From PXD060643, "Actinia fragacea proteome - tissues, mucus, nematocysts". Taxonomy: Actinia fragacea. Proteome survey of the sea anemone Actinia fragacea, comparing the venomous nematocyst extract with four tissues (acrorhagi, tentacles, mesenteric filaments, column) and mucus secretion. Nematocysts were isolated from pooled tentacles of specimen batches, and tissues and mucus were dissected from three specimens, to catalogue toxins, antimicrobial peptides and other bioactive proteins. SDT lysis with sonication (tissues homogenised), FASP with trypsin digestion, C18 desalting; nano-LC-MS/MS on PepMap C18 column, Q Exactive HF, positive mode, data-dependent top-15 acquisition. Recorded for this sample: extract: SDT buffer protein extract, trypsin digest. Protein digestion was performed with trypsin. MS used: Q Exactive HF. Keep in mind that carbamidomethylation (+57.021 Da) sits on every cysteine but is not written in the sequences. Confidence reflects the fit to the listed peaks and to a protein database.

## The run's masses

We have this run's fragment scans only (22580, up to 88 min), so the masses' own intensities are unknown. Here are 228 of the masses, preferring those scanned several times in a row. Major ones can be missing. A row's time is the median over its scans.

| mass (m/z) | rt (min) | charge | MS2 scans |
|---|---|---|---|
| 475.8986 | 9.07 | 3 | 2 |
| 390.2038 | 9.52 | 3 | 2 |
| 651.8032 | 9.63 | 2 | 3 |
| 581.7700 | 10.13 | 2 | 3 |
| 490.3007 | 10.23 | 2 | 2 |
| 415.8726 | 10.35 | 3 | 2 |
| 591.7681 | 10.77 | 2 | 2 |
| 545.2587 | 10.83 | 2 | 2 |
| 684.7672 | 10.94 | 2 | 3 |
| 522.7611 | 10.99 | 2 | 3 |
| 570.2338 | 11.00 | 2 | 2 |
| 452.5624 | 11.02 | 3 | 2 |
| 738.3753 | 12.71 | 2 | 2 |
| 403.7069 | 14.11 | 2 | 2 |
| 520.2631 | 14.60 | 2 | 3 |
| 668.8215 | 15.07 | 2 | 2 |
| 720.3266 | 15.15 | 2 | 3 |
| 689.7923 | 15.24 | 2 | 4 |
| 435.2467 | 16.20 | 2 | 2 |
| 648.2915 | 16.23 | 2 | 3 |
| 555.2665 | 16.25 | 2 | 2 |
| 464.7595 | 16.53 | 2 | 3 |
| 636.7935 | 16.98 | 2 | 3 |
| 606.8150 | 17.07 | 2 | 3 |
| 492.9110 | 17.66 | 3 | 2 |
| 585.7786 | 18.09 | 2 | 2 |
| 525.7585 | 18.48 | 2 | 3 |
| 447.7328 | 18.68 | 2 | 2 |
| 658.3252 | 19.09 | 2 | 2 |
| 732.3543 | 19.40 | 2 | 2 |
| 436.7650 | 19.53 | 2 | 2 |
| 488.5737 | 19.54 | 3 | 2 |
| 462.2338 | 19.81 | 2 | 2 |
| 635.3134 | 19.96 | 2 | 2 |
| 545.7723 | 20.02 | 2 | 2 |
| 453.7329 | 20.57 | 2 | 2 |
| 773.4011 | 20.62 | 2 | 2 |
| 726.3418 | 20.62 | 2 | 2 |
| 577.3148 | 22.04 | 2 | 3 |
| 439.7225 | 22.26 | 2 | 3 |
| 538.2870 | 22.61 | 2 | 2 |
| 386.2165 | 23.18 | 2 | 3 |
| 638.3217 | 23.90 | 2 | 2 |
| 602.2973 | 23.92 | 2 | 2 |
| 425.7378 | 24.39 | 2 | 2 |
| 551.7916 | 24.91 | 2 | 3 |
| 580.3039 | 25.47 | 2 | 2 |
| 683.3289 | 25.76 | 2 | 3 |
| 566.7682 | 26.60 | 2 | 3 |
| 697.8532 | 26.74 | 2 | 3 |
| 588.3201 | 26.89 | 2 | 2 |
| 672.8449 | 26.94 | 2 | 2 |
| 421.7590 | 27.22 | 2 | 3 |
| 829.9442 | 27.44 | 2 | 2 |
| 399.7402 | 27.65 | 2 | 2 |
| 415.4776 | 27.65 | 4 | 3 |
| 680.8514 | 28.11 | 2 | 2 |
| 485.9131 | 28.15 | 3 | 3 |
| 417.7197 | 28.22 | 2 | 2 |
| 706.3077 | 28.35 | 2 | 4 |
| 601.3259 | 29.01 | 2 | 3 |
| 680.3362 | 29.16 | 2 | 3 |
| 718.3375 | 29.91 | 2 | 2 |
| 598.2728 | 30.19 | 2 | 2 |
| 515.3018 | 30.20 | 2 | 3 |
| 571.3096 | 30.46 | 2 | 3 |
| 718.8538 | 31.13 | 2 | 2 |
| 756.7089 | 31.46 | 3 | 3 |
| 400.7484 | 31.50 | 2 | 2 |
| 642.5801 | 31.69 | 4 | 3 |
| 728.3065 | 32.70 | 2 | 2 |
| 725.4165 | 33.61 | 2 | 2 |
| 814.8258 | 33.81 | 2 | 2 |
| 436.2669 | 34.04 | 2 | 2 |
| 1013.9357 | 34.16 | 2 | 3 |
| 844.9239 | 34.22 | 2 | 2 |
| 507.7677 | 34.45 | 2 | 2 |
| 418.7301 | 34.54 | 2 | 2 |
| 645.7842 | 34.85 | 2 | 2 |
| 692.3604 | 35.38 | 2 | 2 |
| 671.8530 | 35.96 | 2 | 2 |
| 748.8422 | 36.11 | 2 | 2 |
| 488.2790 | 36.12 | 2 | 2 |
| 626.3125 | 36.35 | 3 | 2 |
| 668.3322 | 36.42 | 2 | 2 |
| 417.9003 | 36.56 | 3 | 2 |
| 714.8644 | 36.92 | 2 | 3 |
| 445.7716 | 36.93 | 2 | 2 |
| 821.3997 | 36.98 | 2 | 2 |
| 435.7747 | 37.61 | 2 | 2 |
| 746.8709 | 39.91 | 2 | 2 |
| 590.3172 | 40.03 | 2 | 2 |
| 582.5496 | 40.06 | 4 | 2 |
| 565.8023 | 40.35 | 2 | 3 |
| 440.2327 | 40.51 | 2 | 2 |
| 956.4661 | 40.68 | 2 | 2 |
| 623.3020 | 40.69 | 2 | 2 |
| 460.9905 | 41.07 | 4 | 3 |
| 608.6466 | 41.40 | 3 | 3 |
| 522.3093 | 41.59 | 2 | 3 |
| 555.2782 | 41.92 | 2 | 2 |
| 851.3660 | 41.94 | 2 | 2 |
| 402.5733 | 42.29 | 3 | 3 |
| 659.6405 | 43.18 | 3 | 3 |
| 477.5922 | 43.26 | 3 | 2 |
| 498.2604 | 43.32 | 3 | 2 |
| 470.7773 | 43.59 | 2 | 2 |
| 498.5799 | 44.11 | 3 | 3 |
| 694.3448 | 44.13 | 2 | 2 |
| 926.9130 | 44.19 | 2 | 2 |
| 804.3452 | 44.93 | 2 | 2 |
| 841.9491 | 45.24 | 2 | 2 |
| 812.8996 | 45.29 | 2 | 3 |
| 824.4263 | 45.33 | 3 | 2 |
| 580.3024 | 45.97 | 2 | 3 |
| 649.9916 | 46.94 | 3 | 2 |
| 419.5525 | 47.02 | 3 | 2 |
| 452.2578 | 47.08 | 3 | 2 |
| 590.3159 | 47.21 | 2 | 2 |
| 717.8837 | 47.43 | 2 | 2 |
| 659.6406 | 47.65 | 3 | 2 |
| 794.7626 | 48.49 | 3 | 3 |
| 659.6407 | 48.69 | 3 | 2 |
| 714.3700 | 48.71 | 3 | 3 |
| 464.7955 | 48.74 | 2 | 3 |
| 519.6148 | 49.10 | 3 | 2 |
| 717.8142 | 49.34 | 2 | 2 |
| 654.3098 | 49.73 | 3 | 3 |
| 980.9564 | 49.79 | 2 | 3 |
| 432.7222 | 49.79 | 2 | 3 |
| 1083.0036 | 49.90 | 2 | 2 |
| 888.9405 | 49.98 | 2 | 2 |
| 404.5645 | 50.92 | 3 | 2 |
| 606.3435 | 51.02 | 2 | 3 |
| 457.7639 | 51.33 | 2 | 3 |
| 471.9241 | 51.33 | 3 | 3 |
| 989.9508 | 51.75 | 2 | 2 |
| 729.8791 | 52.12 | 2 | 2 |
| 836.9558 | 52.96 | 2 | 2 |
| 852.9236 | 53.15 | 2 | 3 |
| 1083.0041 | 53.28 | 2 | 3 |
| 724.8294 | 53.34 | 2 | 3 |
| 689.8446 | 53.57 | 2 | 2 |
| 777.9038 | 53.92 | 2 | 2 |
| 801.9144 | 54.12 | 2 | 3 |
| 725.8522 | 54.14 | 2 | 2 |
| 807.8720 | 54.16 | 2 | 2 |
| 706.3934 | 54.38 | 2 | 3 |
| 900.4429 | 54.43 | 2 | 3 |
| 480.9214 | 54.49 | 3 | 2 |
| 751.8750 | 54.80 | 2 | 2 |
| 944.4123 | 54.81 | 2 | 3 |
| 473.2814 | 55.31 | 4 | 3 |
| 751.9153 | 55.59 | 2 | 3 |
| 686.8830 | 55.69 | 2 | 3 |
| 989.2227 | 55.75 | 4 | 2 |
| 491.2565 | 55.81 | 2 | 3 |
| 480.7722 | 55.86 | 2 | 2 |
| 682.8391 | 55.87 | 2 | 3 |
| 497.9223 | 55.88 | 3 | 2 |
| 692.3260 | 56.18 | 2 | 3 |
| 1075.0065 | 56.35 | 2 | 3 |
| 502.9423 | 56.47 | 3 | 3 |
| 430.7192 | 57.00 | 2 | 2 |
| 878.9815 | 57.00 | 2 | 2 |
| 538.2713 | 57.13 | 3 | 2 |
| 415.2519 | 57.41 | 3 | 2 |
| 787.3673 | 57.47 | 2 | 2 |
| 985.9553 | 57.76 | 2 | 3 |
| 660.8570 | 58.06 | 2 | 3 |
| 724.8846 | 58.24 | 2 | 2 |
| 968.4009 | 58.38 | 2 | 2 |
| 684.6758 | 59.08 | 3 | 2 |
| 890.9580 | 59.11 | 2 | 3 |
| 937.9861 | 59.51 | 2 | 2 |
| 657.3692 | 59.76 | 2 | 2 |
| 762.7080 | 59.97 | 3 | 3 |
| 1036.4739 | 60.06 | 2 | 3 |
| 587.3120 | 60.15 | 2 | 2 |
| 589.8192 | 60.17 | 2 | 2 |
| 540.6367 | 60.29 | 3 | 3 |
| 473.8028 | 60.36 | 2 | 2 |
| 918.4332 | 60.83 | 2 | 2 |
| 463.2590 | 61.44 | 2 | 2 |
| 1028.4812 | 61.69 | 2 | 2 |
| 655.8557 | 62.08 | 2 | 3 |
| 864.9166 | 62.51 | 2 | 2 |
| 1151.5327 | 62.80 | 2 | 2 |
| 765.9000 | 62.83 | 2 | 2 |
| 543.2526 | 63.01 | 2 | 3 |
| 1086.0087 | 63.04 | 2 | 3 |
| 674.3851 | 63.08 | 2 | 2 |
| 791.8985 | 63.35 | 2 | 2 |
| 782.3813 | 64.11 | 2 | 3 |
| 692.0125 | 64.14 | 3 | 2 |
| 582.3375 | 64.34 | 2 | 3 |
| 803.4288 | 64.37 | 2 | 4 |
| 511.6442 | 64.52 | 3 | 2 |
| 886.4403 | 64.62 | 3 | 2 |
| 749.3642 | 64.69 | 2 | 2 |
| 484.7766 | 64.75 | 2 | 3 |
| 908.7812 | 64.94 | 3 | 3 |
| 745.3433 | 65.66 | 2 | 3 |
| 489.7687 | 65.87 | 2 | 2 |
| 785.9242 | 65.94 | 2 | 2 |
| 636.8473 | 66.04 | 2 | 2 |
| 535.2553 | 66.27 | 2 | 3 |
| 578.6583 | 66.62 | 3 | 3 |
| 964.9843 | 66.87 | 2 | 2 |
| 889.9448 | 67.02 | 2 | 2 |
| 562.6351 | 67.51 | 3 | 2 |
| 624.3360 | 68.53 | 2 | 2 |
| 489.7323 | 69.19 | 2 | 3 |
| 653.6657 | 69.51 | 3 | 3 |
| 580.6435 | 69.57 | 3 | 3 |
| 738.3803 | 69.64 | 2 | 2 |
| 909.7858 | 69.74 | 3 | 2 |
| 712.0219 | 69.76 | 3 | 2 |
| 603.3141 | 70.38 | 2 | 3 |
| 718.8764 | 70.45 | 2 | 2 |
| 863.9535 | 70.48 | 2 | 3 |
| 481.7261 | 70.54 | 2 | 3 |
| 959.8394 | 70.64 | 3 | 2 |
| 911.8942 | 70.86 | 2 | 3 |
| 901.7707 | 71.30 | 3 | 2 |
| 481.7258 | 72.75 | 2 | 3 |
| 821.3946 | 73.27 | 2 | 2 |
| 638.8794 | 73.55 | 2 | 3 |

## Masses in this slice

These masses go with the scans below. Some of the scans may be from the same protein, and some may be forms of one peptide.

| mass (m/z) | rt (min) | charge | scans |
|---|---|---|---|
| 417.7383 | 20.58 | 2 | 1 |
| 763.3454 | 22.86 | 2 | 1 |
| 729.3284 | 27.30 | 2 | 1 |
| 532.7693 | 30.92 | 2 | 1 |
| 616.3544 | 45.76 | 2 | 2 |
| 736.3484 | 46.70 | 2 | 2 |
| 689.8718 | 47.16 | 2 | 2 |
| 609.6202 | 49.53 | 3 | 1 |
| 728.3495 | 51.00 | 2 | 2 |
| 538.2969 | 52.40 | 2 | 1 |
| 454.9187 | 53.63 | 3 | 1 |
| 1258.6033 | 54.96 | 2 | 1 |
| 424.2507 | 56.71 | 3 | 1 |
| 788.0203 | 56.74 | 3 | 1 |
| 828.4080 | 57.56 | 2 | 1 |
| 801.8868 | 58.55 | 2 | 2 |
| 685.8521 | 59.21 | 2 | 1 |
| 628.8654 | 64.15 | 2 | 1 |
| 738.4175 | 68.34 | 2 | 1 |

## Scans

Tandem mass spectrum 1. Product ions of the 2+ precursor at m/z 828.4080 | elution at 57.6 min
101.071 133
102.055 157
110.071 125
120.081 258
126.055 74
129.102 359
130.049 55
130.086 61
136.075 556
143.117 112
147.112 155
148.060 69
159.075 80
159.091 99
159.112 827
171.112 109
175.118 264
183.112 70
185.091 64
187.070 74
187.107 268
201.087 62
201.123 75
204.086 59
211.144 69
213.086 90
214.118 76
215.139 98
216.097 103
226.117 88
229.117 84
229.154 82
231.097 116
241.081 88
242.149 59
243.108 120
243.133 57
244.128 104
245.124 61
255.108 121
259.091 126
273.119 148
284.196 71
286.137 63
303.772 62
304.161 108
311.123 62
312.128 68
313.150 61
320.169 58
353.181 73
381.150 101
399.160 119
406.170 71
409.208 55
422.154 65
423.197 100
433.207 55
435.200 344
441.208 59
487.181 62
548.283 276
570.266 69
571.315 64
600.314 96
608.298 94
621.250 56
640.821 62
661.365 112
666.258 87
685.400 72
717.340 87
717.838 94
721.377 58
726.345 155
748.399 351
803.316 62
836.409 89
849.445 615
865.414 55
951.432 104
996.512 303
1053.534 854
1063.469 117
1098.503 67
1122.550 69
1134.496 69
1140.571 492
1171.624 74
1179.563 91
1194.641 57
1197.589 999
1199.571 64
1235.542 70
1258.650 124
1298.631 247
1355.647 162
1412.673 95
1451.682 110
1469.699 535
Annotated peaks: 175.118 = y1 +R, 304.161 = y2 +E, 435.200 = y3 +M, 548.283 = y4 +L, 661.365 = y5 +L, 748.399 = y6 +S, 849.445 = y7 +T, 996.512 = y8 +F, 1053.534 = y9 +G, 1140.571 = y10 +S, 1197.589 = y11 +G, 1298.631 = y12 +T, 1355.647 = y13 +G, 1412.673 = y14 +G, 1469.699 = y15 +G, 187.107 = b2 +SV, 244.128 = b3 +G, 1122.550 = y10-H2O, 640.821 = y12-H2O²⁺, 1451.682 = y15-H2O, 726.345 = y15-H2O²⁺, 226.117 = b3-H2O, 441.208 = b6-H2O, 159.112 = a2, 159.075 = int(GT), 183.112 = int(SL-H2O), 201.123 = int(SL), 214.118 = int(VGG), 216.097 = int(GGT), 273.119 = int(GGGT), 102.055 = E immonium, 120.081 = F immonium
First choice: SVGGGTGSGFTSLLMER
Assignment confidence: 99%
Competing matches: nothing close

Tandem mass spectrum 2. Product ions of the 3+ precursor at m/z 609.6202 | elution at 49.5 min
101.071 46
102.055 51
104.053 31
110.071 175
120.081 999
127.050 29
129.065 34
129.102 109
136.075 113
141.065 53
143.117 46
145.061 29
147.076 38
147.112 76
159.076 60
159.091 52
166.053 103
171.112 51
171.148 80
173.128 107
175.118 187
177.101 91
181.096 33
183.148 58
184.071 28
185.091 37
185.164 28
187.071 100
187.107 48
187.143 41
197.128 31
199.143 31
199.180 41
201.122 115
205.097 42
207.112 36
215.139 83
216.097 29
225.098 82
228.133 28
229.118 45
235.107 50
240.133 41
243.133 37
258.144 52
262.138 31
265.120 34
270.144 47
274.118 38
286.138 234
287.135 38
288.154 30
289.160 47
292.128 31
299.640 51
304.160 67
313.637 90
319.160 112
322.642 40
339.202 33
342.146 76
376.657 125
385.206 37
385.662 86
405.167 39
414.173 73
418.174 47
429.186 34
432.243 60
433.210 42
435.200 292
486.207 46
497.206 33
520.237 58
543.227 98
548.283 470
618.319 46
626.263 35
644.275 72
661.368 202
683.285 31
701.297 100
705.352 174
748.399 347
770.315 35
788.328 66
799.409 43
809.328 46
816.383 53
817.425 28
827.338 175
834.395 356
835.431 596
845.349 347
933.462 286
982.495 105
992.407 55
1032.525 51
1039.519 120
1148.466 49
Annotated peaks: 175.118 = y1 +R, 304.160 = y2 +E, 435.200 = y3 +M, 548.283 = y4 +L, 661.368 = y5 +L, 748.399 = y6 +S, 835.431 = y7 +S, 982.495 = y8 +F, 1039.519 = y9 +G, 225.098 = b2 +HS, 429.186 = b4 +FG, 486.207 = b5 +G, 543.227 = b6 +G, 644.275 = b7 +T, 322.642 = b7²⁺, 701.297 = b8 +G, 788.328 = b9 +S, 845.349 = b10 +G, 287.135 = y2-NH3, 418.174 = y3-NH3, 817.425 = y7-H2O, 626.263 = b7-H2O, 313.637 = b7-H2O²⁺, 683.285 = b8-H2O, 342.146 = b8-H2O²⁺, 770.315 = b9-H2O, 385.662 = b9-H2O²⁺, 827.338 = b10-H2O, 414.173 = b10-H2O²⁺, 1148.466 = b13-H2O, 127.050 = int(GS-H2O), 141.065 = int(GT-H2O), 145.061 = int(GS), 159.076 = int(GT), 173.128 = int(SL-CO), 177.101 = int(FG-CO), 201.122 = int(SL), 205.097 = int(FG), 207.112 = int(SF-CO), 216.097 = int(GGT), 235.107 = int(SF), 270.144 = int(SSL-H2O), 274.118 = int(SFG-H2O), 288.154 = int(SSL), 292.128 = int(SFG), 102.055 = E immonium, 104.053 = M immonium, 110.071 = H immonium, 120.081 = F immonium
First choice: HSFGGGTGSGFSSLLMER
Assignment confidence: 99%
Competing matches: nothing close

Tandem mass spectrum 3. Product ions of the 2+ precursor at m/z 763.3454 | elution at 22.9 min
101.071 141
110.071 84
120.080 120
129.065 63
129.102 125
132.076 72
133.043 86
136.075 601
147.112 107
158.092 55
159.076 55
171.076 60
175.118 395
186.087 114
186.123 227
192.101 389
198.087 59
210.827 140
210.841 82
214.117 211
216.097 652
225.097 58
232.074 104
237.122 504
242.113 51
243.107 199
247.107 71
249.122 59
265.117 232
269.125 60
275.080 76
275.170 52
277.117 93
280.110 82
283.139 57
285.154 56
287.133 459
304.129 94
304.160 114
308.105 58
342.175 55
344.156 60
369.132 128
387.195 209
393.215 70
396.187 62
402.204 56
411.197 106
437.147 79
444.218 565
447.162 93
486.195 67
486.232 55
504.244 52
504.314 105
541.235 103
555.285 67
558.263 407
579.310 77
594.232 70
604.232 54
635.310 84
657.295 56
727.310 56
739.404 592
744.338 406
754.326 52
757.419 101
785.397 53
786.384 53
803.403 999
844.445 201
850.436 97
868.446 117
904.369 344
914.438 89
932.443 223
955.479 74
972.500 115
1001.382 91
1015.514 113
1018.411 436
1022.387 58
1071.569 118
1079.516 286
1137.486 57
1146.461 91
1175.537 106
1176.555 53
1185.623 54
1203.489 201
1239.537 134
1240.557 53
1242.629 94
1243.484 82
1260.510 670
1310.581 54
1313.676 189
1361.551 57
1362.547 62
Annotated peaks: 147.112 = y1 +K, 393.215 = y3 +M[Oxidation]V, 635.310 = y5 +NQ, 803.403 = y7 +PA, 402.204 = y7²⁺, 932.443 = y8 +E, 1079.516 = y9 +F, 1239.537 = y10 +C, 1310.581 = y11 +A, 216.097 = b2 +TN, 287.133 = b3 +A, 447.162 = b4 +C, 594.232 = b5 +F, 129.102 = y1-H2O, 504.244 = y4-NH3, 739.404 = y7-CH4SO, 786.384 = y7-NH3, 868.446 = y8-CH4SO, 914.438 = y8-H2O, 1015.514 = y9-CH4SO, 1175.537 = y10-CH4SO, 198.087 = b2-H2O, 269.125 = b3-H2O, 1361.551 = b12-H2O, 1362.547 = b12-NH3, 754.326 = precursor-H2O²⁺, 283.139 = int(PAN), 411.197 = int(PANQ), 437.147 = int(CFE), 657.295 = int(PANQM[Oxidation]V), 101.071 = Q immonium, 120.080 = F immonium, 133.043 = C(cam) immonium
First choice: TNACFEPANQM[Oxidation]VK
Assignment confidence: 99%
Competing matches: nothing close

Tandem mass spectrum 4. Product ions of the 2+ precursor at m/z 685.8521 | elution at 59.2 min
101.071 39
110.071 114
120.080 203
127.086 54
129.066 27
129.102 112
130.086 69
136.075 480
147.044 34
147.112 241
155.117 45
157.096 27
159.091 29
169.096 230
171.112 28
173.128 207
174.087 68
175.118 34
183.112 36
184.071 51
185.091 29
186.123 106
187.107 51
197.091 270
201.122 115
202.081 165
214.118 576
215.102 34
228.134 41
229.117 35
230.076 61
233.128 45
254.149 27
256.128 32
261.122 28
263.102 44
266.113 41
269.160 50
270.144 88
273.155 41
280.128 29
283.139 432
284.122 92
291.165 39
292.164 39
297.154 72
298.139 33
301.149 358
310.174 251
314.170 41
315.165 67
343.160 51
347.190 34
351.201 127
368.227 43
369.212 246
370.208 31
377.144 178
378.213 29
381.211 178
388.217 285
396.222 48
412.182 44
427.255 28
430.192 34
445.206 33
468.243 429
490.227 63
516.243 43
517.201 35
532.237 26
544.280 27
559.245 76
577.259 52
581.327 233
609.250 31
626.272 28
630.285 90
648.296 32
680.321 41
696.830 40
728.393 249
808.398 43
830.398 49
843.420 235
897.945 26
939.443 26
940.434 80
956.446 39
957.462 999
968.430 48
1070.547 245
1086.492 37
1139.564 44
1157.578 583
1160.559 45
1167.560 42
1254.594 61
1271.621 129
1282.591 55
Annotated peaks: 147.112 = y1 +K, 310.174 = y2 +Y, 381.211 = y3 +A, 468.243 = y4 +S, 581.327 = y5 +L, 728.393 = y6 +F, 843.420 = y7 +D, 957.462 = y8 +N, 1070.547 = y9 +I, 1157.578 = y10 +S, 1271.621 = y11 +N, 214.118 = b2 +VN, 301.149 = b3 +S, 129.102 = y1-H2O, 130.086 = y1-NH3, 292.164 = y2-H2O, 939.443 = y8-H2O, 940.434 = y8-NH3, 1139.564 = y10-H2O, 1254.594 = y11-NH3, 197.091 = b2-NH3, 283.139 = b3-H2O, 284.122 = b3-NH3, 396.222 = b4-H2O, 626.272 = b6-NH3, 186.123 = a2, 273.155 = a3, 173.128 = int(SI-CO), 174.087 = int(NS-CO), 183.112 = int(SI-H2O), 184.071 = int(NS-H2O), 201.122 = int(SI), 202.081 = int(NS), 228.134 = int(IN), 230.076 = int(ND), 263.102 = int(DF), 297.154 = int(NSI-H2O), 315.165 = int(NSI), 343.160 = int(IND), 377.144 = int(NDF), 430.192 = int(SIND), 490.227 = int(INDF), 120.080 = F immonium, 136.075 = Y immonium
First choice: VNSINDFLSAYK
Assignment confidence: 99%
Competing matches: nothing close

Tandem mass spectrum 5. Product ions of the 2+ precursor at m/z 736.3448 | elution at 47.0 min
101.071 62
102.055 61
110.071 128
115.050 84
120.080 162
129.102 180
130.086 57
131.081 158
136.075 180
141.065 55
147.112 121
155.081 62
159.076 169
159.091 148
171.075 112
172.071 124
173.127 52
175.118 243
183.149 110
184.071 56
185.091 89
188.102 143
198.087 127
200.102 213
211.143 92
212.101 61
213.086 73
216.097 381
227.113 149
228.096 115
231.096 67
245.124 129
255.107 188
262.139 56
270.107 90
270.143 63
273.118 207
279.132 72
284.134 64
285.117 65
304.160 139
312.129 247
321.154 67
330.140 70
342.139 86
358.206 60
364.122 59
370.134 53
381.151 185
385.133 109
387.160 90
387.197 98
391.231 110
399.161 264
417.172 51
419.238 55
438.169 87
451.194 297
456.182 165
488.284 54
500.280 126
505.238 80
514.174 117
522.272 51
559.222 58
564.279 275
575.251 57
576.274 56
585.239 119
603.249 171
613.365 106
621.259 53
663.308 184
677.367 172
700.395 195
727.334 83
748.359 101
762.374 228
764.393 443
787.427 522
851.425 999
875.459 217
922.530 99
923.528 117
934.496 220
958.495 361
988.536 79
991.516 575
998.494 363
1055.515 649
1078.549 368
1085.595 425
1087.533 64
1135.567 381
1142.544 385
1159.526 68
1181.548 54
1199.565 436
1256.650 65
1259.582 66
Annotated peaks: 175.118 = y1 +R, 304.160 = y2 +E, 451.194 = y3 +M[Oxidation], 564.279 = y4 +L, 677.367 = y5 +L, 764.393 = y6 +S, 851.425 = y7 +S, 998.494 = y8 +F, 1055.515 = y9 +G, 1142.544 = y10 +S, 1199.565 = y11 +G, 115.050 = b2 +GG, 172.071 = b3 +G, 273.118 = b4 +T, 330.140 = b5 +G, 417.172 = b6 +S, 621.259 = b8 +GF, 387.197 = y3-CH4SO, 500.280 = y4-CH4SO, 613.365 = y5-CH4SO, 700.395 = y6-CH4SO, 787.427 = y7-CH4SO, 934.496 = y8-CH4SO, 991.516 = y9-CH4SO, 1078.549 = y10-CH4SO, 1135.567 = y11-CH4SO, 1181.548 = y11-H2O, 255.107 = b4-H2O, 312.129 = b5-H2O, 399.161 = b6-H2O, 456.182 = b7-H2O, 603.249 = b8-H2O, 245.124 = a4, 727.334 = precursor-H2O²⁺, 198.087 = int(GGT-H2O), 216.097 = int(GGT), 102.055 = E immonium, 120.080 = F immonium
First choice: GGGTGSGFSSLLM[Oxidation]ER
Assignment confidence: 99%
Competing matches: nothing close

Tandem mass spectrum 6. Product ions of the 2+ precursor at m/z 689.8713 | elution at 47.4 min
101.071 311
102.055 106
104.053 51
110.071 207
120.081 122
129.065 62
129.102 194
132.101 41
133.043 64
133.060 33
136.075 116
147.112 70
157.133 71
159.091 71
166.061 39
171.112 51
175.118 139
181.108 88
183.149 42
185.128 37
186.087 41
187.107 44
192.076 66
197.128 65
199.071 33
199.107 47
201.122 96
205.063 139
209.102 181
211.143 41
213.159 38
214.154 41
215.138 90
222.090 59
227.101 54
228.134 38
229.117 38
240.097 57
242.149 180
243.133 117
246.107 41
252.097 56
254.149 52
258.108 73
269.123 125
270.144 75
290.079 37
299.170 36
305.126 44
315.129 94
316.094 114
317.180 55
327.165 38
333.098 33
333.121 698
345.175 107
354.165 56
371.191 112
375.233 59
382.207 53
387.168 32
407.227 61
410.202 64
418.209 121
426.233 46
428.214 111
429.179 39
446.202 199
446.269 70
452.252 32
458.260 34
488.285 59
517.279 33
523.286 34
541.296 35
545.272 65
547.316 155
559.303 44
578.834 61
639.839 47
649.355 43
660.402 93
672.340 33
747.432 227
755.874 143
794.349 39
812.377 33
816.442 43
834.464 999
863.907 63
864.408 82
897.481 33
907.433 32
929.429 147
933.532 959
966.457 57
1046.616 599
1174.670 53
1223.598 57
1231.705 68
Annotated peaks: 175.118 = y1 +R, 375.233 = y3 +SL, 446.269 = y4 +A, 547.316 = y5 +T, 660.402 = y6 +I, 747.432 = y7 +S, 834.464 = y8 +S, 933.532 = y9 +V, 1046.616 = y10 +I, 1174.670 = y11 +Q, 1231.705 = y12 +G, 205.063 = b2 +M[Oxidation]G, 333.121 = b3 +Q, 446.202 = b4 +I, 545.272 = b5 +V, 458.260 = y9-H2O²⁺, 578.834 = y11-H2O²⁺, 269.123 = b3-CH4SO, 316.094 = b3-NH3, 382.207 = b4-CH4SO, 429.179 = b4-NH3, 305.126 = a3, 418.209 = a4, 517.279 = a5, 186.087 = int(GQ), 187.107 = int(VS), 197.128 = int(IT-H2O), 201.122 = int(SI), 213.159 = int(IV), 214.154 = int(QI-CO), 215.138 = int(IT), 242.149 = int(QI), 299.170 = int(GQI), 101.071 = Q immonium, 104.053 = M immonium
First choice: M[Oxidation]GQIVSSITASLR
Assignment confidence: 99%
Competing matches: nothing close

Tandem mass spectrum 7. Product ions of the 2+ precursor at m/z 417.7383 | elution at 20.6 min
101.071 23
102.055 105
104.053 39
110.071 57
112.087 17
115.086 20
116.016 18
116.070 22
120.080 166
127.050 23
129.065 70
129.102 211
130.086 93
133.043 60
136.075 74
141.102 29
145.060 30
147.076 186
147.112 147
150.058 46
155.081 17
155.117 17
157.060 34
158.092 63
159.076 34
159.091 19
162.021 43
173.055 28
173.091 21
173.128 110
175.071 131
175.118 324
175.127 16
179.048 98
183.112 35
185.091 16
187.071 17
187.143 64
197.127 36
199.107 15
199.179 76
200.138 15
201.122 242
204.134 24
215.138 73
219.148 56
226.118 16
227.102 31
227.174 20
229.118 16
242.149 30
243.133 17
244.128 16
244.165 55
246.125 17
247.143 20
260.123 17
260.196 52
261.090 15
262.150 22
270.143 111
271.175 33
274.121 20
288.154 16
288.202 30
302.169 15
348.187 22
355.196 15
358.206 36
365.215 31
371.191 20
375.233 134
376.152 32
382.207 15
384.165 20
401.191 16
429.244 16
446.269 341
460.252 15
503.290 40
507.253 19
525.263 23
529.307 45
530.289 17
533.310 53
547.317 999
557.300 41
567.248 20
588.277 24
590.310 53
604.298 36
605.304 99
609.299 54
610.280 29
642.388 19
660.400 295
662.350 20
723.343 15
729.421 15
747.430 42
Compared with scan 6, the neutral mass is about 544.27 Da lighter. The peaks in common include scan 6's y1, y3, y4, y5, y6 and y7.
Annotated peaks: 175.118 = y1 +R, 288.202 = y2 +L, 375.233 = y3 +S, 446.269 = y4 +A, 547.317 = y5 +T, 660.400 = y6 +I, 747.430 = y7 +S, 175.071 = b2 +SS, 288.154 = b3 +I, 158.092 = y1-NH3, 271.175 = y2-NH3, 358.206 = y3-NH3, 429.244 = y4-NH3, 529.307 = y5-H2O, 530.289 = y5-NH3, 642.388 = y6-H2O, 729.421 = y7-H2O, 365.215 = y7-H2O²⁺, 157.060 = b2-H2O, 270.143 = b3-H2O, 371.191 = b4-H2O, 147.076 = a2, 155.081 = int(TA-H2O), 159.076 = int(AS), 173.091 = int(TA), 173.128 = int(SI-CO), 183.112 = int(SI-H2O), 187.143 = int(IT-CO), 197.127 = int(IT-H2O), 201.122 = int(SI), 215.138 = int(IT), 260.123 = int(TAS), 302.169 = int(SIT), 112.087 = R-NH3 immonium
First choice: SSITASLR
Assignment confidence: 99%
Competing matches: nothing close

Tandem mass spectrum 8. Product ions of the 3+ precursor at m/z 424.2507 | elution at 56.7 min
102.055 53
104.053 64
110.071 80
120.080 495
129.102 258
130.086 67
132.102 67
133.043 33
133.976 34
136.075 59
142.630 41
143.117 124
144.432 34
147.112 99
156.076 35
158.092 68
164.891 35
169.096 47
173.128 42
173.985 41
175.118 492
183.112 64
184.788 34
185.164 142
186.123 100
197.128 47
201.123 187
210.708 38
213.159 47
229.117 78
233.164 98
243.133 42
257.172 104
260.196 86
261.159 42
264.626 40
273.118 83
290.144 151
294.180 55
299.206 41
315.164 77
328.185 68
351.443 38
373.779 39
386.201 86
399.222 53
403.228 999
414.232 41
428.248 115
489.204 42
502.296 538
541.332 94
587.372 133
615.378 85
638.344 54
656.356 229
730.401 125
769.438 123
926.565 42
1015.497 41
Annotated peaks: 175.118 = y1 +R, 290.144 = y2 +D, 403.228 = y3 +L, 502.296 = y4 +V, 615.378 = y5 +L, 730.401 = y6 +D, 186.123 = b2 +GK, 315.164 = b3 +E, 428.248 = b4 +L, 541.332 = b5 +I, 656.356 = b6 +D, 769.438 = b7 +L, 158.092 = y1-NH3, 273.118 = y2-NH3, 386.201 = y3-NH3, 169.096 = b2-NH3, 638.344 = b6-H2O, 185.164 = int(LV-CO), 201.123 = int(ID-CO), 213.159 = int(LV), 229.117 = int(ID), 243.133 = int(EL), 328.185 = int(DLV), 102.055 = E immonium
First choice: GKELIDLVLDR
Assignment confidence: 99%
Competing matches: nothing close

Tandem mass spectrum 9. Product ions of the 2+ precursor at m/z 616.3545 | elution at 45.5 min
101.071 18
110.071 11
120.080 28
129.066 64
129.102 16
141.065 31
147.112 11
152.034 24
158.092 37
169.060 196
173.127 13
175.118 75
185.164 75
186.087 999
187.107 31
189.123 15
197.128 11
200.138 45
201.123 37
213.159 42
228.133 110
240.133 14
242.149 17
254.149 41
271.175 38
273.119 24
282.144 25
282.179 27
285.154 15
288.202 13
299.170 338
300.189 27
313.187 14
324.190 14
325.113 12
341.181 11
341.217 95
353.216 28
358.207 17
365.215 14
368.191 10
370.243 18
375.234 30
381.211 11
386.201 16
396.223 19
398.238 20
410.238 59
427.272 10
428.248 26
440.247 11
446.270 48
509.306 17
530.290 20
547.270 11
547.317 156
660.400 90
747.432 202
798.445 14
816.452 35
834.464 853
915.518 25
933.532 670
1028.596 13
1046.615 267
Annotated peaks: 175.118 = y1 +R, 288.202 = y2 +L, 375.234 = y3 +S, 446.270 = y4 +A, 547.317 = y5 +T, 660.400 = y6 +L, 747.432 = y7 +S, 834.464 = y8 +S, 285.154 = b3 +GNI, 398.238 = b4 +L, 158.092 = y1-NH3, 271.175 = y2-NH3, 358.207 = y3-NH3, 530.290 = y5-NH3, 365.215 = y7-H2O²⁺, 816.452 = y8-H2O, 381.211 = b4-NH3, 370.243 = a4, 341.217 = int(NIL), 428.248 = int(NILS)
First choice: GNILSSLTASLR
Assignment confidence: 99%
Competing matches: nothing close

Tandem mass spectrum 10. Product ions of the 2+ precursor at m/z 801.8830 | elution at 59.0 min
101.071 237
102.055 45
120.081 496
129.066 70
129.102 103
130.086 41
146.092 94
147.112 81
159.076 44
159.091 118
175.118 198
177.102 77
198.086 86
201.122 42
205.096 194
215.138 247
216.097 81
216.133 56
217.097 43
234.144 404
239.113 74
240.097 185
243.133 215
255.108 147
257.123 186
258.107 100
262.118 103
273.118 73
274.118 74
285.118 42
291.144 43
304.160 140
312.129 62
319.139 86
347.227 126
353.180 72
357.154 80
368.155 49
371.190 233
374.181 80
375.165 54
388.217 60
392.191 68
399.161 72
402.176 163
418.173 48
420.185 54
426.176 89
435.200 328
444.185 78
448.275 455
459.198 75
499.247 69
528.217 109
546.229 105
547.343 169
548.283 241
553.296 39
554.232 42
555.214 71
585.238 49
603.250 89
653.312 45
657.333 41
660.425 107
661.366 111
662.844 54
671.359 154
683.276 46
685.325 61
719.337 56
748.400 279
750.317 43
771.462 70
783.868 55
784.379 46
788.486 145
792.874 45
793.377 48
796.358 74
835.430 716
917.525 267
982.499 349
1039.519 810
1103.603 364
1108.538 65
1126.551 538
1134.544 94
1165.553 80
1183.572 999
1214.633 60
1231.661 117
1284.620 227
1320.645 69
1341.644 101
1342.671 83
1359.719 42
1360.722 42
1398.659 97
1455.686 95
Against scan 2, the neutral mass is about 224.09 Da lighter. Shared peaks include that scan's y2, y3, y4, y5, y6, y7, y8 and y9. Moved by the same mass: that scan's b4 to 205.096 (b2 here), b5 to 262.118 (b3 here), b6 to 319.139 (b4 here), b7 to 420.185 (b5 here).
Annotated peaks: 175.118 = y1 +R, 304.160 = y2 +E, 435.200 = y3 +M, 548.283 = y4 +L, 661.366 = y5 +L, 748.400 = y6 +S, 835.430 = y7 +S, 982.499 = y8 +F, 1039.519 = y9 +G, 1126.551 = y10 +S, 1183.572 = y11 +G, 1284.620 = y12 +T, 1341.644 = y13 +G, 1398.659 = y14 +G, 1455.686 = y15 +G, 205.096 = b2 +FG, 262.118 = b3 +G, 319.139 = b4 +G, 420.185 = b5 +T, 418.173 = y3-NH3, 1108.538 = y10-H2O, 1165.553 = y11-H2O, 719.337 = y15-H2O²⁺, 402.176 = b5-H2O, 459.198 = b6-H2O, 546.229 = b7-H2O, 603.250 = b8-H2O, 750.317 = b9-H2O, 177.102 = a2, 291.144 = a4, 392.191 = a5, 792.874 = precursor-H2O²⁺, 159.076 = int(GT), 198.086 = int(GGT-H2O), 201.122 = int(SL), 216.097 = int(GGT), 273.118 = int(GGGT), 102.055 = E immonium, 120.081 = F immonium, 793.377 = precursor-H2O²⁺ iso1
First choice: FGGGTGSGFSSLLMER
Assignment confidence: 99%
Competing matches: nothing close

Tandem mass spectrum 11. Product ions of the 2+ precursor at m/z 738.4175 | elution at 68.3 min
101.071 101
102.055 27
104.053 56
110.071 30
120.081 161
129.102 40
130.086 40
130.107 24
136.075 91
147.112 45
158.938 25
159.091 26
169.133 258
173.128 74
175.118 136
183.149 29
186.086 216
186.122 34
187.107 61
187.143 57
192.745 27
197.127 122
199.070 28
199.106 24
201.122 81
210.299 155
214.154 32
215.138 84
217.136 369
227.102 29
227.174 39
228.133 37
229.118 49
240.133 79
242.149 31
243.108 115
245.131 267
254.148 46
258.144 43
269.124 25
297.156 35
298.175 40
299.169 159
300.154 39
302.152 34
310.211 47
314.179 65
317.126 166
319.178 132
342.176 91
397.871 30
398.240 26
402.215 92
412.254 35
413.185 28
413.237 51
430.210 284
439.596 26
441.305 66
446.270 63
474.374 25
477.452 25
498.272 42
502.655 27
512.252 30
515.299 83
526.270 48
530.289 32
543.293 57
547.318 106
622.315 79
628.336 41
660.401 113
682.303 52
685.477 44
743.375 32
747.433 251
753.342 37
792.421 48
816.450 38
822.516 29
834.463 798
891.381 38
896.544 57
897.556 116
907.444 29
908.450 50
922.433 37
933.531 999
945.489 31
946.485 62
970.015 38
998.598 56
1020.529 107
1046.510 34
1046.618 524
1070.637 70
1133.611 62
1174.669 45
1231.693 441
Relative to scan 7, the neutral mass is about 641.36 Da heavier. The peaks in common include scan 7's y1, y4, y5, y6 and y7.
Annotated peaks: 175.118 = y1 +R, 446.270 = y4 +ASL, 547.318 = y5 +T, 660.401 = y6 +I, 747.433 = y7 +S, 834.463 = y8 +S, 933.531 = y9 +V, 1046.618 = y10 +I, 1174.669 = y11 +Q, 1231.693 = y12 +G, 245.131 = b2 +LM, 302.152 = b3 +G, 430.210 = b4 +Q, 543.293 = b5 +I, 530.289 = y5-NH3, 816.450 = y8-H2O, 515.299 = y10-NH3²⁺, 413.185 = b4-NH3, 526.270 = b5-NH3, 217.136 = a2, 402.215 = a4, 173.128 = int(SI-CO), 186.086 = int(GQ), 187.107 = int(VS), 187.143 = int(IT-CO), 197.127 = int(IT-H2O), 201.122 = int(SI), 214.154 = int(QI-CO), 215.138 = int(IT), 242.149 = int(QI), 299.169 = int(GQI), 317.126 = int(MGQ), 398.240 = int(GQIV), 101.071 = Q immonium, 104.053 = M immonium
First choice: LMGQIVSSITASLR
Assignment confidence: 99%
Competing matches: nothing close

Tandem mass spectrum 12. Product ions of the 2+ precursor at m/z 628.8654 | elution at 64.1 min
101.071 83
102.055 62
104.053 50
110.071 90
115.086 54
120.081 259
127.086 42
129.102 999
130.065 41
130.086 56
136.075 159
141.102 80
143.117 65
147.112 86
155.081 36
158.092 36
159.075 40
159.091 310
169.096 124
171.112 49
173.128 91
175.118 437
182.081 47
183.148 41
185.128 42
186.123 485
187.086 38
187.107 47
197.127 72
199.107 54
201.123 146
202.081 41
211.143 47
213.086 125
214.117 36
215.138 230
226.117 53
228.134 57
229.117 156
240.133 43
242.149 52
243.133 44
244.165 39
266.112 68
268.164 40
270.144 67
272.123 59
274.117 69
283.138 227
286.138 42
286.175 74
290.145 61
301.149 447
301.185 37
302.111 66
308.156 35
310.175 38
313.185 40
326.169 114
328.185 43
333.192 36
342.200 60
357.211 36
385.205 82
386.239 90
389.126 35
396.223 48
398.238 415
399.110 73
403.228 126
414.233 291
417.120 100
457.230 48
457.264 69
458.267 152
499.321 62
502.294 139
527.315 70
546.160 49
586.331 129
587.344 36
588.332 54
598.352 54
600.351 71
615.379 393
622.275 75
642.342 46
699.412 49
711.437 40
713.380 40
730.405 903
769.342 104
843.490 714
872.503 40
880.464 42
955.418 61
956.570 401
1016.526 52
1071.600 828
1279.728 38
Annotated peaks: 175.118 = y1 +R, 290.145 = y2 +D, 403.228 = y3 +L, 502.294 = y4 +V, 615.379 = y5 +L, 730.405 = y6 +D, 843.490 = y7 +I, 956.570 = y8 +L, 1071.600 = y9 +D, 600.351 = y10²⁺ +K, 186.123 = b2 +GK, 301.149 = b3 +D, 414.233 = b4 +L, 527.315 = b5 +I, 642.342 = b6 +D, 158.092 = y1-NH3, 598.352 = y5-NH3, 713.380 = y6-NH3, 169.096 = b2-NH3, 283.138 = b3-H2O, 396.223 = b4-H2O, 386.239 = a4, 499.321 = a5, 201.123 = int(DL-CO), 229.117 = int(DL), 328.185 = int(DLV), 342.200 = int(DLI), 357.211 = int(KDL), 457.230 = int(DLID)
First choice: GKDLIDLVLDR
Assignment confidence: 99%
Competing matches: nothing close

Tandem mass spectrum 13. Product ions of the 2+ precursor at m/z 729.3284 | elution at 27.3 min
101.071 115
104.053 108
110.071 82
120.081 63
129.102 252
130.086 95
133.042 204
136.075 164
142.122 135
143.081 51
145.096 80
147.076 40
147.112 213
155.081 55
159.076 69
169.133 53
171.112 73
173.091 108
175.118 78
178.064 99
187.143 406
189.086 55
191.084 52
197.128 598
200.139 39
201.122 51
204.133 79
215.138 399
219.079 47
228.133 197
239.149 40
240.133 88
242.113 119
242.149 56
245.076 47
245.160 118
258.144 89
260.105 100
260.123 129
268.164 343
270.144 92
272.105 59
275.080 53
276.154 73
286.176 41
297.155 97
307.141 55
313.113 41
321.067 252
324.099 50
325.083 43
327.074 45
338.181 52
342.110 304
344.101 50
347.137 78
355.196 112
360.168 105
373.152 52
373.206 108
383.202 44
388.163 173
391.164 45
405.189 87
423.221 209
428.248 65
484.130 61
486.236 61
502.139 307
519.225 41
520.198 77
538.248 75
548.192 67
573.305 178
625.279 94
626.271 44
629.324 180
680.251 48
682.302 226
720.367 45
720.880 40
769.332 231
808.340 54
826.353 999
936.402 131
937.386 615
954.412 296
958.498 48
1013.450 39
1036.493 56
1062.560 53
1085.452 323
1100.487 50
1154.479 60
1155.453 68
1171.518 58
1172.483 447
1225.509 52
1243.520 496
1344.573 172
Annotated peaks: 147.112 = y1 +K, 276.154 = y2 +E, 423.221 = y3 +F, 538.248 = y4 +D, 625.279 = y5 +S, 682.302 = y6 +G, 769.332 = y7 +S, 826.353 = y8 +G, 954.412 = y9 +Q, 1085.452 = y10 +M, 1172.483 = y11 +S, 1243.520 = y12 +A, 1344.573 = y13 +T, 215.138 = b2 +IT, 286.176 = b3 +A, 373.206 = b4 +S, 129.102 = y1-H2O, 130.086 = y1-NH3, 258.144 = y2-H2O, 808.340 = y8-H2O, 936.402 = y9-H2O, 937.386 = y9-NH3, 1154.479 = y11-H2O, 1155.453 = y11-NH3, 1225.509 = y12-H2O, 197.128 = b2-H2O, 268.164 = b3-H2O, 355.196 = b4-H2O, 486.236 = b5-H2O, 187.143 = a2, 145.096 = int(TA-CO), 155.081 = int(TA-H2O), 159.076 = int(AS), 173.091 = int(TA), 191.084 = int(SM-CO), 219.079 = int(SM), 242.113 = int(TAS-H2O), 260.105 = int(MQ), 260.123 = int(TAS), 347.137 = int(SMQ), 391.164 = int(TASM), 101.071 = Q immonium, 104.053 = M immonium, 120.081 = F immonium
First choice: ITASMQGSGSDFEK
Assignment confidence: 90%
Competing matches: nothing close

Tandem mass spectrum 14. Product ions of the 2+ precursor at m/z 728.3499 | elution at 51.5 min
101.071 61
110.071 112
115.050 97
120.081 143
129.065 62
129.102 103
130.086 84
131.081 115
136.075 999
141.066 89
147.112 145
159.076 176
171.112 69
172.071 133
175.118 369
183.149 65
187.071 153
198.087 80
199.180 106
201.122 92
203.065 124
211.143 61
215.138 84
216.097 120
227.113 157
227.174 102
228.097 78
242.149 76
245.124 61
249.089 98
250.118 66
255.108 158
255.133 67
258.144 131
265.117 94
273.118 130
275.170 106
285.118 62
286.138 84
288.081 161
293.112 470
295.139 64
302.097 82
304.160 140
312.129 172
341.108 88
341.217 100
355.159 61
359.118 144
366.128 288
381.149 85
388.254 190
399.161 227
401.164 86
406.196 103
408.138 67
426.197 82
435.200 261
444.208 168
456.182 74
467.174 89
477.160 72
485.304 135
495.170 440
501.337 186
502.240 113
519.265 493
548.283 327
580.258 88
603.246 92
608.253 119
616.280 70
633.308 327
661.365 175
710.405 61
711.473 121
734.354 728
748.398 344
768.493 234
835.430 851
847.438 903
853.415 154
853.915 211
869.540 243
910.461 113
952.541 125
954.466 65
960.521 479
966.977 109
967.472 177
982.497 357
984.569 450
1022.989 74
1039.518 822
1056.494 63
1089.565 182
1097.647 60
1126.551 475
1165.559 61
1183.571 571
Against scan 5, the neutral mass is about 15.99 Da lighter. The peaks in common include that scan's b2, b3, b4, y1 and y2. Shifted by that mass: scan 5's y3 to 435.200, y4 to 548.283, y5 to 661.365, y6 to 748.398, y7 to 835.430.
Annotated peaks: 175.118 = y1 +R, 304.160 = y2 +E, 435.200 = y3 +M, 548.283 = y4 +L, 661.365 = y5 +L, 748.398 = y6 +S, 835.430 = y7 +S, 982.497 = y8 +F, 1039.518 = y9 +G, 1126.551 = y10 +S, 1183.571 = y11 +G, 115.050 = b2 +GG, 172.071 = b3 +G, 273.118 = b4 +T, 1165.559 = y11-H2O, 255.108 = b4-H2O, 312.129 = b5-H2O, 399.161 = b6-H2O, 456.182 = b7-H2O, 603.246 = b8-H2O, 245.124 = a4, 198.087 = int(GGT-H2O), 216.097 = int(GGT), 120.081 = F immonium
First choice: GGGTGSGFSSLLMER
Assignment confidence: 99%
Competing matches: nothing close

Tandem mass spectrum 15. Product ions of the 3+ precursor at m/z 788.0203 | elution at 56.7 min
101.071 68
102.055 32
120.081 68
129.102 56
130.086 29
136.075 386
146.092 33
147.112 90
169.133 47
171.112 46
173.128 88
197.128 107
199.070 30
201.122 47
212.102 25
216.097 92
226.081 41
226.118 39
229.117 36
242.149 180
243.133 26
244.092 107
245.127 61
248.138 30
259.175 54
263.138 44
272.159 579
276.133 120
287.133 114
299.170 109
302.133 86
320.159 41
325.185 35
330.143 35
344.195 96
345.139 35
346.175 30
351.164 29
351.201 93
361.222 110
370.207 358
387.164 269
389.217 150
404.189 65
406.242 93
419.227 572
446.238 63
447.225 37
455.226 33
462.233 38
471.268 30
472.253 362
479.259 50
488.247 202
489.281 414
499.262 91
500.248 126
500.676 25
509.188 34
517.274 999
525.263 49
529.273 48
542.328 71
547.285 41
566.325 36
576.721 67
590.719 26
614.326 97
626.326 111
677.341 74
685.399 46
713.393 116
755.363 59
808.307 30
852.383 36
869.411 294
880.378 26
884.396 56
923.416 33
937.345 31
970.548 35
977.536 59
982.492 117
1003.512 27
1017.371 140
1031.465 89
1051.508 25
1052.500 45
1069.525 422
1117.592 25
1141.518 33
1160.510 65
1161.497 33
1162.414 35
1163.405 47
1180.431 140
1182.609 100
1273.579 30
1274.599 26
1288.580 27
Annotated peaks: 147.112 = y1 +K, 351.201 = y3 +GF, 479.259 = y4 +Q, 626.326 = y5 +F, 755.363 = y6 +E, 869.411 = y7 +N, 982.492 = y8 +L, 1069.525 = y9 +S, 1182.609 = y10 +I, 244.092 = b2 +NE, 1017.371 = b9, 509.188 = b9²⁺, 1180.431 = b10 +Y, 590.719 = b10²⁺, 129.102 = y1-H2O, 130.086 = y1-NH3, 462.233 = y4-NH3, 852.383 = y7-NH3, 1051.508 = y9-H2O, 1052.500 = y9-NH3, 226.081 = b2-H2O, 500.676 = b9-NH3²⁺, 1162.414 = b10-H2O, 1163.405 = b10-NH3, 216.097 = a2, 345.139 = a3, 101.071 = Q immonium, 102.055 = E immonium, 120.081 = F immonium, 136.075 = Y immonium
First choice: NEEDKDNDGYISLNEFQGFK
Assignment confidence: 99%
Competing matches: nothing close

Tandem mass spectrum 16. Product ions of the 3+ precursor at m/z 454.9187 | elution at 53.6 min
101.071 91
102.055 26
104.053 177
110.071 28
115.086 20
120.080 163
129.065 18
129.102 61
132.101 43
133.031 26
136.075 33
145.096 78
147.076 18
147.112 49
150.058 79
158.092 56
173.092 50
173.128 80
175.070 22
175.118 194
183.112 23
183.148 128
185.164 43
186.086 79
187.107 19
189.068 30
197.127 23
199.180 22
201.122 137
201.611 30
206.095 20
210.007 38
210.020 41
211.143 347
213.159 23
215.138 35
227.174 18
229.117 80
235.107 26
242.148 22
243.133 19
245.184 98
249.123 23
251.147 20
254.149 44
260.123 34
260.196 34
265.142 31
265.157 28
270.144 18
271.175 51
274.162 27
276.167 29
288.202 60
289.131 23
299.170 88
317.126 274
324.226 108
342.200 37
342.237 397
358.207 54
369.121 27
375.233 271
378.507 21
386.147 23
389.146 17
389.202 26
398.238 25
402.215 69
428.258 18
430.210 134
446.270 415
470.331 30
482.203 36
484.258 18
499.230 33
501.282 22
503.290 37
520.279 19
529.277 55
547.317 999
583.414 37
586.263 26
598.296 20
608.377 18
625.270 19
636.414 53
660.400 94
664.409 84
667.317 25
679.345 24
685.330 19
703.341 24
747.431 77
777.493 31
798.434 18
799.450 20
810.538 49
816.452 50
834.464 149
Compared with scan 6, this peptide measures about 15.99 Da lighter. The peaks in common include scan 6's y1, y3, y4, y5, y6, y7 and y8. Moved by the same mass: scan 6's b2 to 189.068, b3 to 317.126, b4 to 430.210, b5 to 529.277.
Annotated peaks: 175.118 = y1 +R, 288.202 = y2 +L, 375.233 = y3 +S, 446.270 = y4 +A, 547.317 = y5 +T, 274.162 = y5²⁺, 660.400 = y6 +I, 747.431 = y7 +S, 834.464 = y8 +S, 189.068 = b2 +MG, 317.126 = b3 +Q, 430.210 = b4 +I, 529.277 = b5 +V, 703.341 = b7 +SS, 158.092 = y1-NH3, 271.175 = y2-NH3, 358.207 = y3-NH3, 428.258 = y4-H2O, 265.157 = y5-H2O²⁺, 816.452 = y8-H2O, 598.296 = b6-H2O, 685.330 = b7-H2O, 289.131 = a3, 402.215 = a4, 501.282 = a5, 145.096 = int(TA-CO), 147.076 = int(SS-CO), 173.092 = int(TA), 173.128 = int(SI-CO), 175.070 = int(SS), 183.112 = int(SI-H2O), 185.164 = int(IV-CO), 186.086 = int(GQ), 187.107 = int(VS), 197.127 = int(IT-H2O), 201.122 = int(SI), 213.159 = int(IV), 215.138 = int(IT), 242.148 = int(QI), 260.123 = int(TAS), 299.170 = int(GQI), 389.202 = int(SSIT), 398.238 = int(GQIV), 101.071 = Q immonium, 104.053 = M immonium
First choice: MGQIVSSITASLR
Assignment confidence: 99%
Competing matches: nothing close

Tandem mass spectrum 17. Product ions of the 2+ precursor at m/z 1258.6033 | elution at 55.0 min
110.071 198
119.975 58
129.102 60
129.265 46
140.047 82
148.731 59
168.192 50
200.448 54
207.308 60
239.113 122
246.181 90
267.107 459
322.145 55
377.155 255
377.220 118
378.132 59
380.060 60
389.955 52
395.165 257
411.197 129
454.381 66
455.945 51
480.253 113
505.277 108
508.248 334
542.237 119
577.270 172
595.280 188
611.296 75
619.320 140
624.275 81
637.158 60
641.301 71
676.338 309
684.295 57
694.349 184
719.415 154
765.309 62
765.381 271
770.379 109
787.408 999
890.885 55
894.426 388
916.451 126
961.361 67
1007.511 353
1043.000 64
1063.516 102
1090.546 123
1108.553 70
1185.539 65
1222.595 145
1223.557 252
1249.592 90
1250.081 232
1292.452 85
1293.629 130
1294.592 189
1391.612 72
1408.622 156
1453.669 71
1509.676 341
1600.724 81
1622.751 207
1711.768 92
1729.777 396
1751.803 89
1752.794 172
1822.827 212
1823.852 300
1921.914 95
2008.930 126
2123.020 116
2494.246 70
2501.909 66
Annotated peaks: 246.181 = y2 +VK, 377.220 = y3 +M, 505.277 = y4 +Q, 619.320 = y5 +N, 787.408 = y7 +PA, 916.451 = y8 +E, 1063.516 = y9 +F, 1223.557 = y10 +C, 1294.592 = y11 +A, 1408.622 = y12 +N, 1509.676 = y13 +T, 1622.751 = y14 +I, 1751.803 = y15 +E, 1822.827 = y16 +A, 1921.914 = y17 +V, 2008.930 = y18 +S, 267.107 = b2 +HE, 395.165 = b3 +Q, 508.248 = b4 +L, 595.280 = b5 +S, 694.349 = b6 +V, 765.381 = b7 +A, 894.426 = b8 +E, 1007.511 = b9 +I, 1108.553 = b10 +T, 1222.595 = b11 +N, 1293.629 = b12 +A, 1453.669 = b13 +C, 1600.724 = b14 +F, 1729.777 = b15 +E, 1185.539 = b21²⁺, 129.102 = y1-H2O, 770.379 = y7-NH3, 1391.612 = y12-NH3, 377.155 = b3-H2O, 378.132 = b3-NH3, 577.270 = b5-H2O, 676.338 = b6-H2O, 1090.546 = b10-H2O, 1711.768 = b15-H2O, 239.113 = a2, 480.253 = a4, 1249.592 = precursor-H2O²⁺, 1250.081 = precursor-NH3²⁺, 411.197 = int(PANQ), 542.237 = int(PANQM), 641.301 = int(PANQMV), 110.071 = H immonium, 1752.794 = y15 iso1
First choice: HEQLSVAEITNACFEPANQMVK
Assignment confidence: 99%
Competing matches: nothing close

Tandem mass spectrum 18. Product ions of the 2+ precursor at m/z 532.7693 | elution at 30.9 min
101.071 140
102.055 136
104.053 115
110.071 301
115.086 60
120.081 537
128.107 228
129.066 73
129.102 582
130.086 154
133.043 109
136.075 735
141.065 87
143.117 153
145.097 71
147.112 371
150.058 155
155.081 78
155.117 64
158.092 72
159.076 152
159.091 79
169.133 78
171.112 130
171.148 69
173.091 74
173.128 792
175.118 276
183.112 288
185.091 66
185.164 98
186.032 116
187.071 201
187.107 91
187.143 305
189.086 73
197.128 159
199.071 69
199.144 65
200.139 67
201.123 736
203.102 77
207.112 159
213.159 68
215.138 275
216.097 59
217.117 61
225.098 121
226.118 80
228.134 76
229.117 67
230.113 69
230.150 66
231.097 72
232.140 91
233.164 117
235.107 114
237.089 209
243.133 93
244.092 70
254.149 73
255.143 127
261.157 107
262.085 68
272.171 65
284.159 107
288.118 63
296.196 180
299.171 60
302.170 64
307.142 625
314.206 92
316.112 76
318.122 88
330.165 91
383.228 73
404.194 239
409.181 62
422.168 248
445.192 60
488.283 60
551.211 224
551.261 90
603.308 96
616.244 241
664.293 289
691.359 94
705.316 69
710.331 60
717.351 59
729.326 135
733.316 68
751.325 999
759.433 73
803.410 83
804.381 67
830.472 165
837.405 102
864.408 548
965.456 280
Annotated peaks: 147.112 = y1 +K, 307.142 = y2 +C, 422.168 = y3 +D, 551.211 = y4 +E, 664.293 = y5 +L, 751.325 = y6 +S, 864.408 = y7 +I, 965.456 = y8 +T, 201.123 = b2 +VT, 314.206 = b3 +I, 129.102 = y1-H2O, 130.086 = y1-NH3, 733.316 = y6-H2O, 183.112 = b2-H2O, 296.196 = b3-H2O, 383.228 = b4-H2O, 173.128 = a2, 284.159 = int(TIS-H2O), 302.170 = int(TIS), 330.165 = int(SLE), 445.192 = int(SLED), 102.055 = E immonium, 133.043 = C(cam) immonium
First choice: VTISLEDCK
Assignment confidence: 99%
Competing matches: nothing close

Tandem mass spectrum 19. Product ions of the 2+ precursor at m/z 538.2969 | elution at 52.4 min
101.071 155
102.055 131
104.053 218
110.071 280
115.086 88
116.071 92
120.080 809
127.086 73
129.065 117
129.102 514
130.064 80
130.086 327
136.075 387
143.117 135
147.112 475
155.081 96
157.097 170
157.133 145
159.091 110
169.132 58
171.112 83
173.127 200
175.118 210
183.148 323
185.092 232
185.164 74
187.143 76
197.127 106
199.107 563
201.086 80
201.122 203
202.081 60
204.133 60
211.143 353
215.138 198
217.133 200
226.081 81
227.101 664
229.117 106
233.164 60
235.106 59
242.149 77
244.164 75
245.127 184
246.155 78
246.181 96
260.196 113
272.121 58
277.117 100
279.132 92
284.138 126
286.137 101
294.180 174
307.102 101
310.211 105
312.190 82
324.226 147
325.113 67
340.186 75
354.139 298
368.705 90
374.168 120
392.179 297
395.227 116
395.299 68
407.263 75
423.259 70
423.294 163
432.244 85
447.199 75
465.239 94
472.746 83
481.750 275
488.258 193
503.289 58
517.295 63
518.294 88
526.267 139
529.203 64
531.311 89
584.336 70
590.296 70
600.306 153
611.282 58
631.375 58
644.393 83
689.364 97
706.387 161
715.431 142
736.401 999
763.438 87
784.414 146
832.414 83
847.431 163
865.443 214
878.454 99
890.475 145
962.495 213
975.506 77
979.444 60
Annotated peaks: 147.112 = y1 +K, 294.180 = y2 +F, 395.227 = y3 +T, 526.267 = y4 +M, 736.401 = y6 +PL, 368.705 = y6²⁺, 865.443 = y7 +E, 962.495 = y8 +P, 481.750 = y8²⁺, 211.143 = b2 +LP, 340.186 = b3 +E, 129.102 = y1-H2O, 130.086 = y1-NH3, 847.431 = y7-H2O, 472.746 = y8-H2O²⁺, 183.148 = a2, 312.190 = a3, 590.296 = int(PLMTF), 102.055 = E immonium, 104.053 = M immonium, 120.080 = F immonium
First choice: LPEPLMTFK
Assignment confidence: 99%
Competing matches: nothing close

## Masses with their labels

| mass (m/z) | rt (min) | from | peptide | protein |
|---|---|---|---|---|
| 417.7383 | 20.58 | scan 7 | SSITASLR | Tubulin alpha chain (A0A6P8HZX0) |
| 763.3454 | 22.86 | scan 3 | TNACFEPANQM[Oxidation]VK | Tubulin alpha chain (A0A6P8HZX0) |
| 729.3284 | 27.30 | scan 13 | ITASMQGSGSDFEK | Rho GTPase-activating protein 44-like (A0A6P8I170) |
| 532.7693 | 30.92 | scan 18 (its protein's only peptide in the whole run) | VTISLEDCK | Prostaglandin E synthase 3-like (A0A6P8IA38) (rests on one peptide) |
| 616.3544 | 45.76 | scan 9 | GNILSSLTASLR | a variant or close relative of Tubulin alpha chain (A0A6P8HZX0) |
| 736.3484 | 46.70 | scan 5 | GGGTGSGFSSLLM[Oxidation]ER | Tubulin alpha chain (A0A6P8HZX0) |
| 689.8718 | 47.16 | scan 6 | M[Oxidation]GQIVSSITASLR | a variant or close relative of Tubulin alpha chain (A0A6P8HZX0) |
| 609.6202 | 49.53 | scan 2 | HSFGGGTGSGFSSLLMER | Tubulin alpha chain (A0A6P8HZX0) |
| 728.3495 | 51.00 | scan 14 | GGGTGSGFSSLLMER | Tubulin alpha chain (A0A6P8HZX0) |
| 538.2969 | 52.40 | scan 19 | LPEPLMTFK | Rho GTPase-activating protein 44-like (A0A6P8I170) |
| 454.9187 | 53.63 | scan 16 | MGQIVSSITASLR | a variant or close relative of Tubulin alpha chain (A0A6P8HZX0) |
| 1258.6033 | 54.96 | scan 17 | HEQLSVAEITNACFEPANQMVK | Tubulin alpha chain (A0A6P8HZX0) |
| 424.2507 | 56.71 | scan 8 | GKELIDLVLDR | Tubulin alpha chain (A0A6P8HZX0) |
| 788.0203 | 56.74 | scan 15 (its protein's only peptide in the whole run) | NEEDKDNDGYISLNEFQGFK | peptidylprolyl isomerase (A0A6P8J857) (rests on one peptide) |
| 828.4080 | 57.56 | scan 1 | SVGGGTGSGFTSLLMER | a variant or close relative of Tubulin alpha chain (A0A6P8HZX0) |
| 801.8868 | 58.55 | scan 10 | FGGGTGSGFSSLLMER | Tubulin alpha chain (A0A6P8HZX0) |
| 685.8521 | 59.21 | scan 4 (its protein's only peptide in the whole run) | VNSINDFLSAYK | Sodium/potassium-transporting ATPase subunit beta-1-like (A0A6P8HFV6) (rests on one peptide) |
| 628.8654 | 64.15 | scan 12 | GKDLIDLVLDR | a variant or close relative of Tubulin alpha chain (A0A6P8HZX0) |
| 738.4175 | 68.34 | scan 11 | LMGQIVSSITASLR | a variant or close relative of Tubulin alpha chain (A0A6P8HZX0) |

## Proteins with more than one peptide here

- Scans 1, 2, 3, 5, 6, 7, 8, 9, 10, 11, 12, 14, 16 and 17: 12 peptides of Tubulin alpha chain (LOC116296994, A0A6P8HZX0, Actinia tenebrosa) or of its close relatives.
- Scans 13 and 19: 2 peptides of Rho GTPase-activating protein 44-like (LOC116295056, A0A6P8I170, Actinia tenebrosa). These scans cover residues 50-63 and 334-342 of its 610 residues.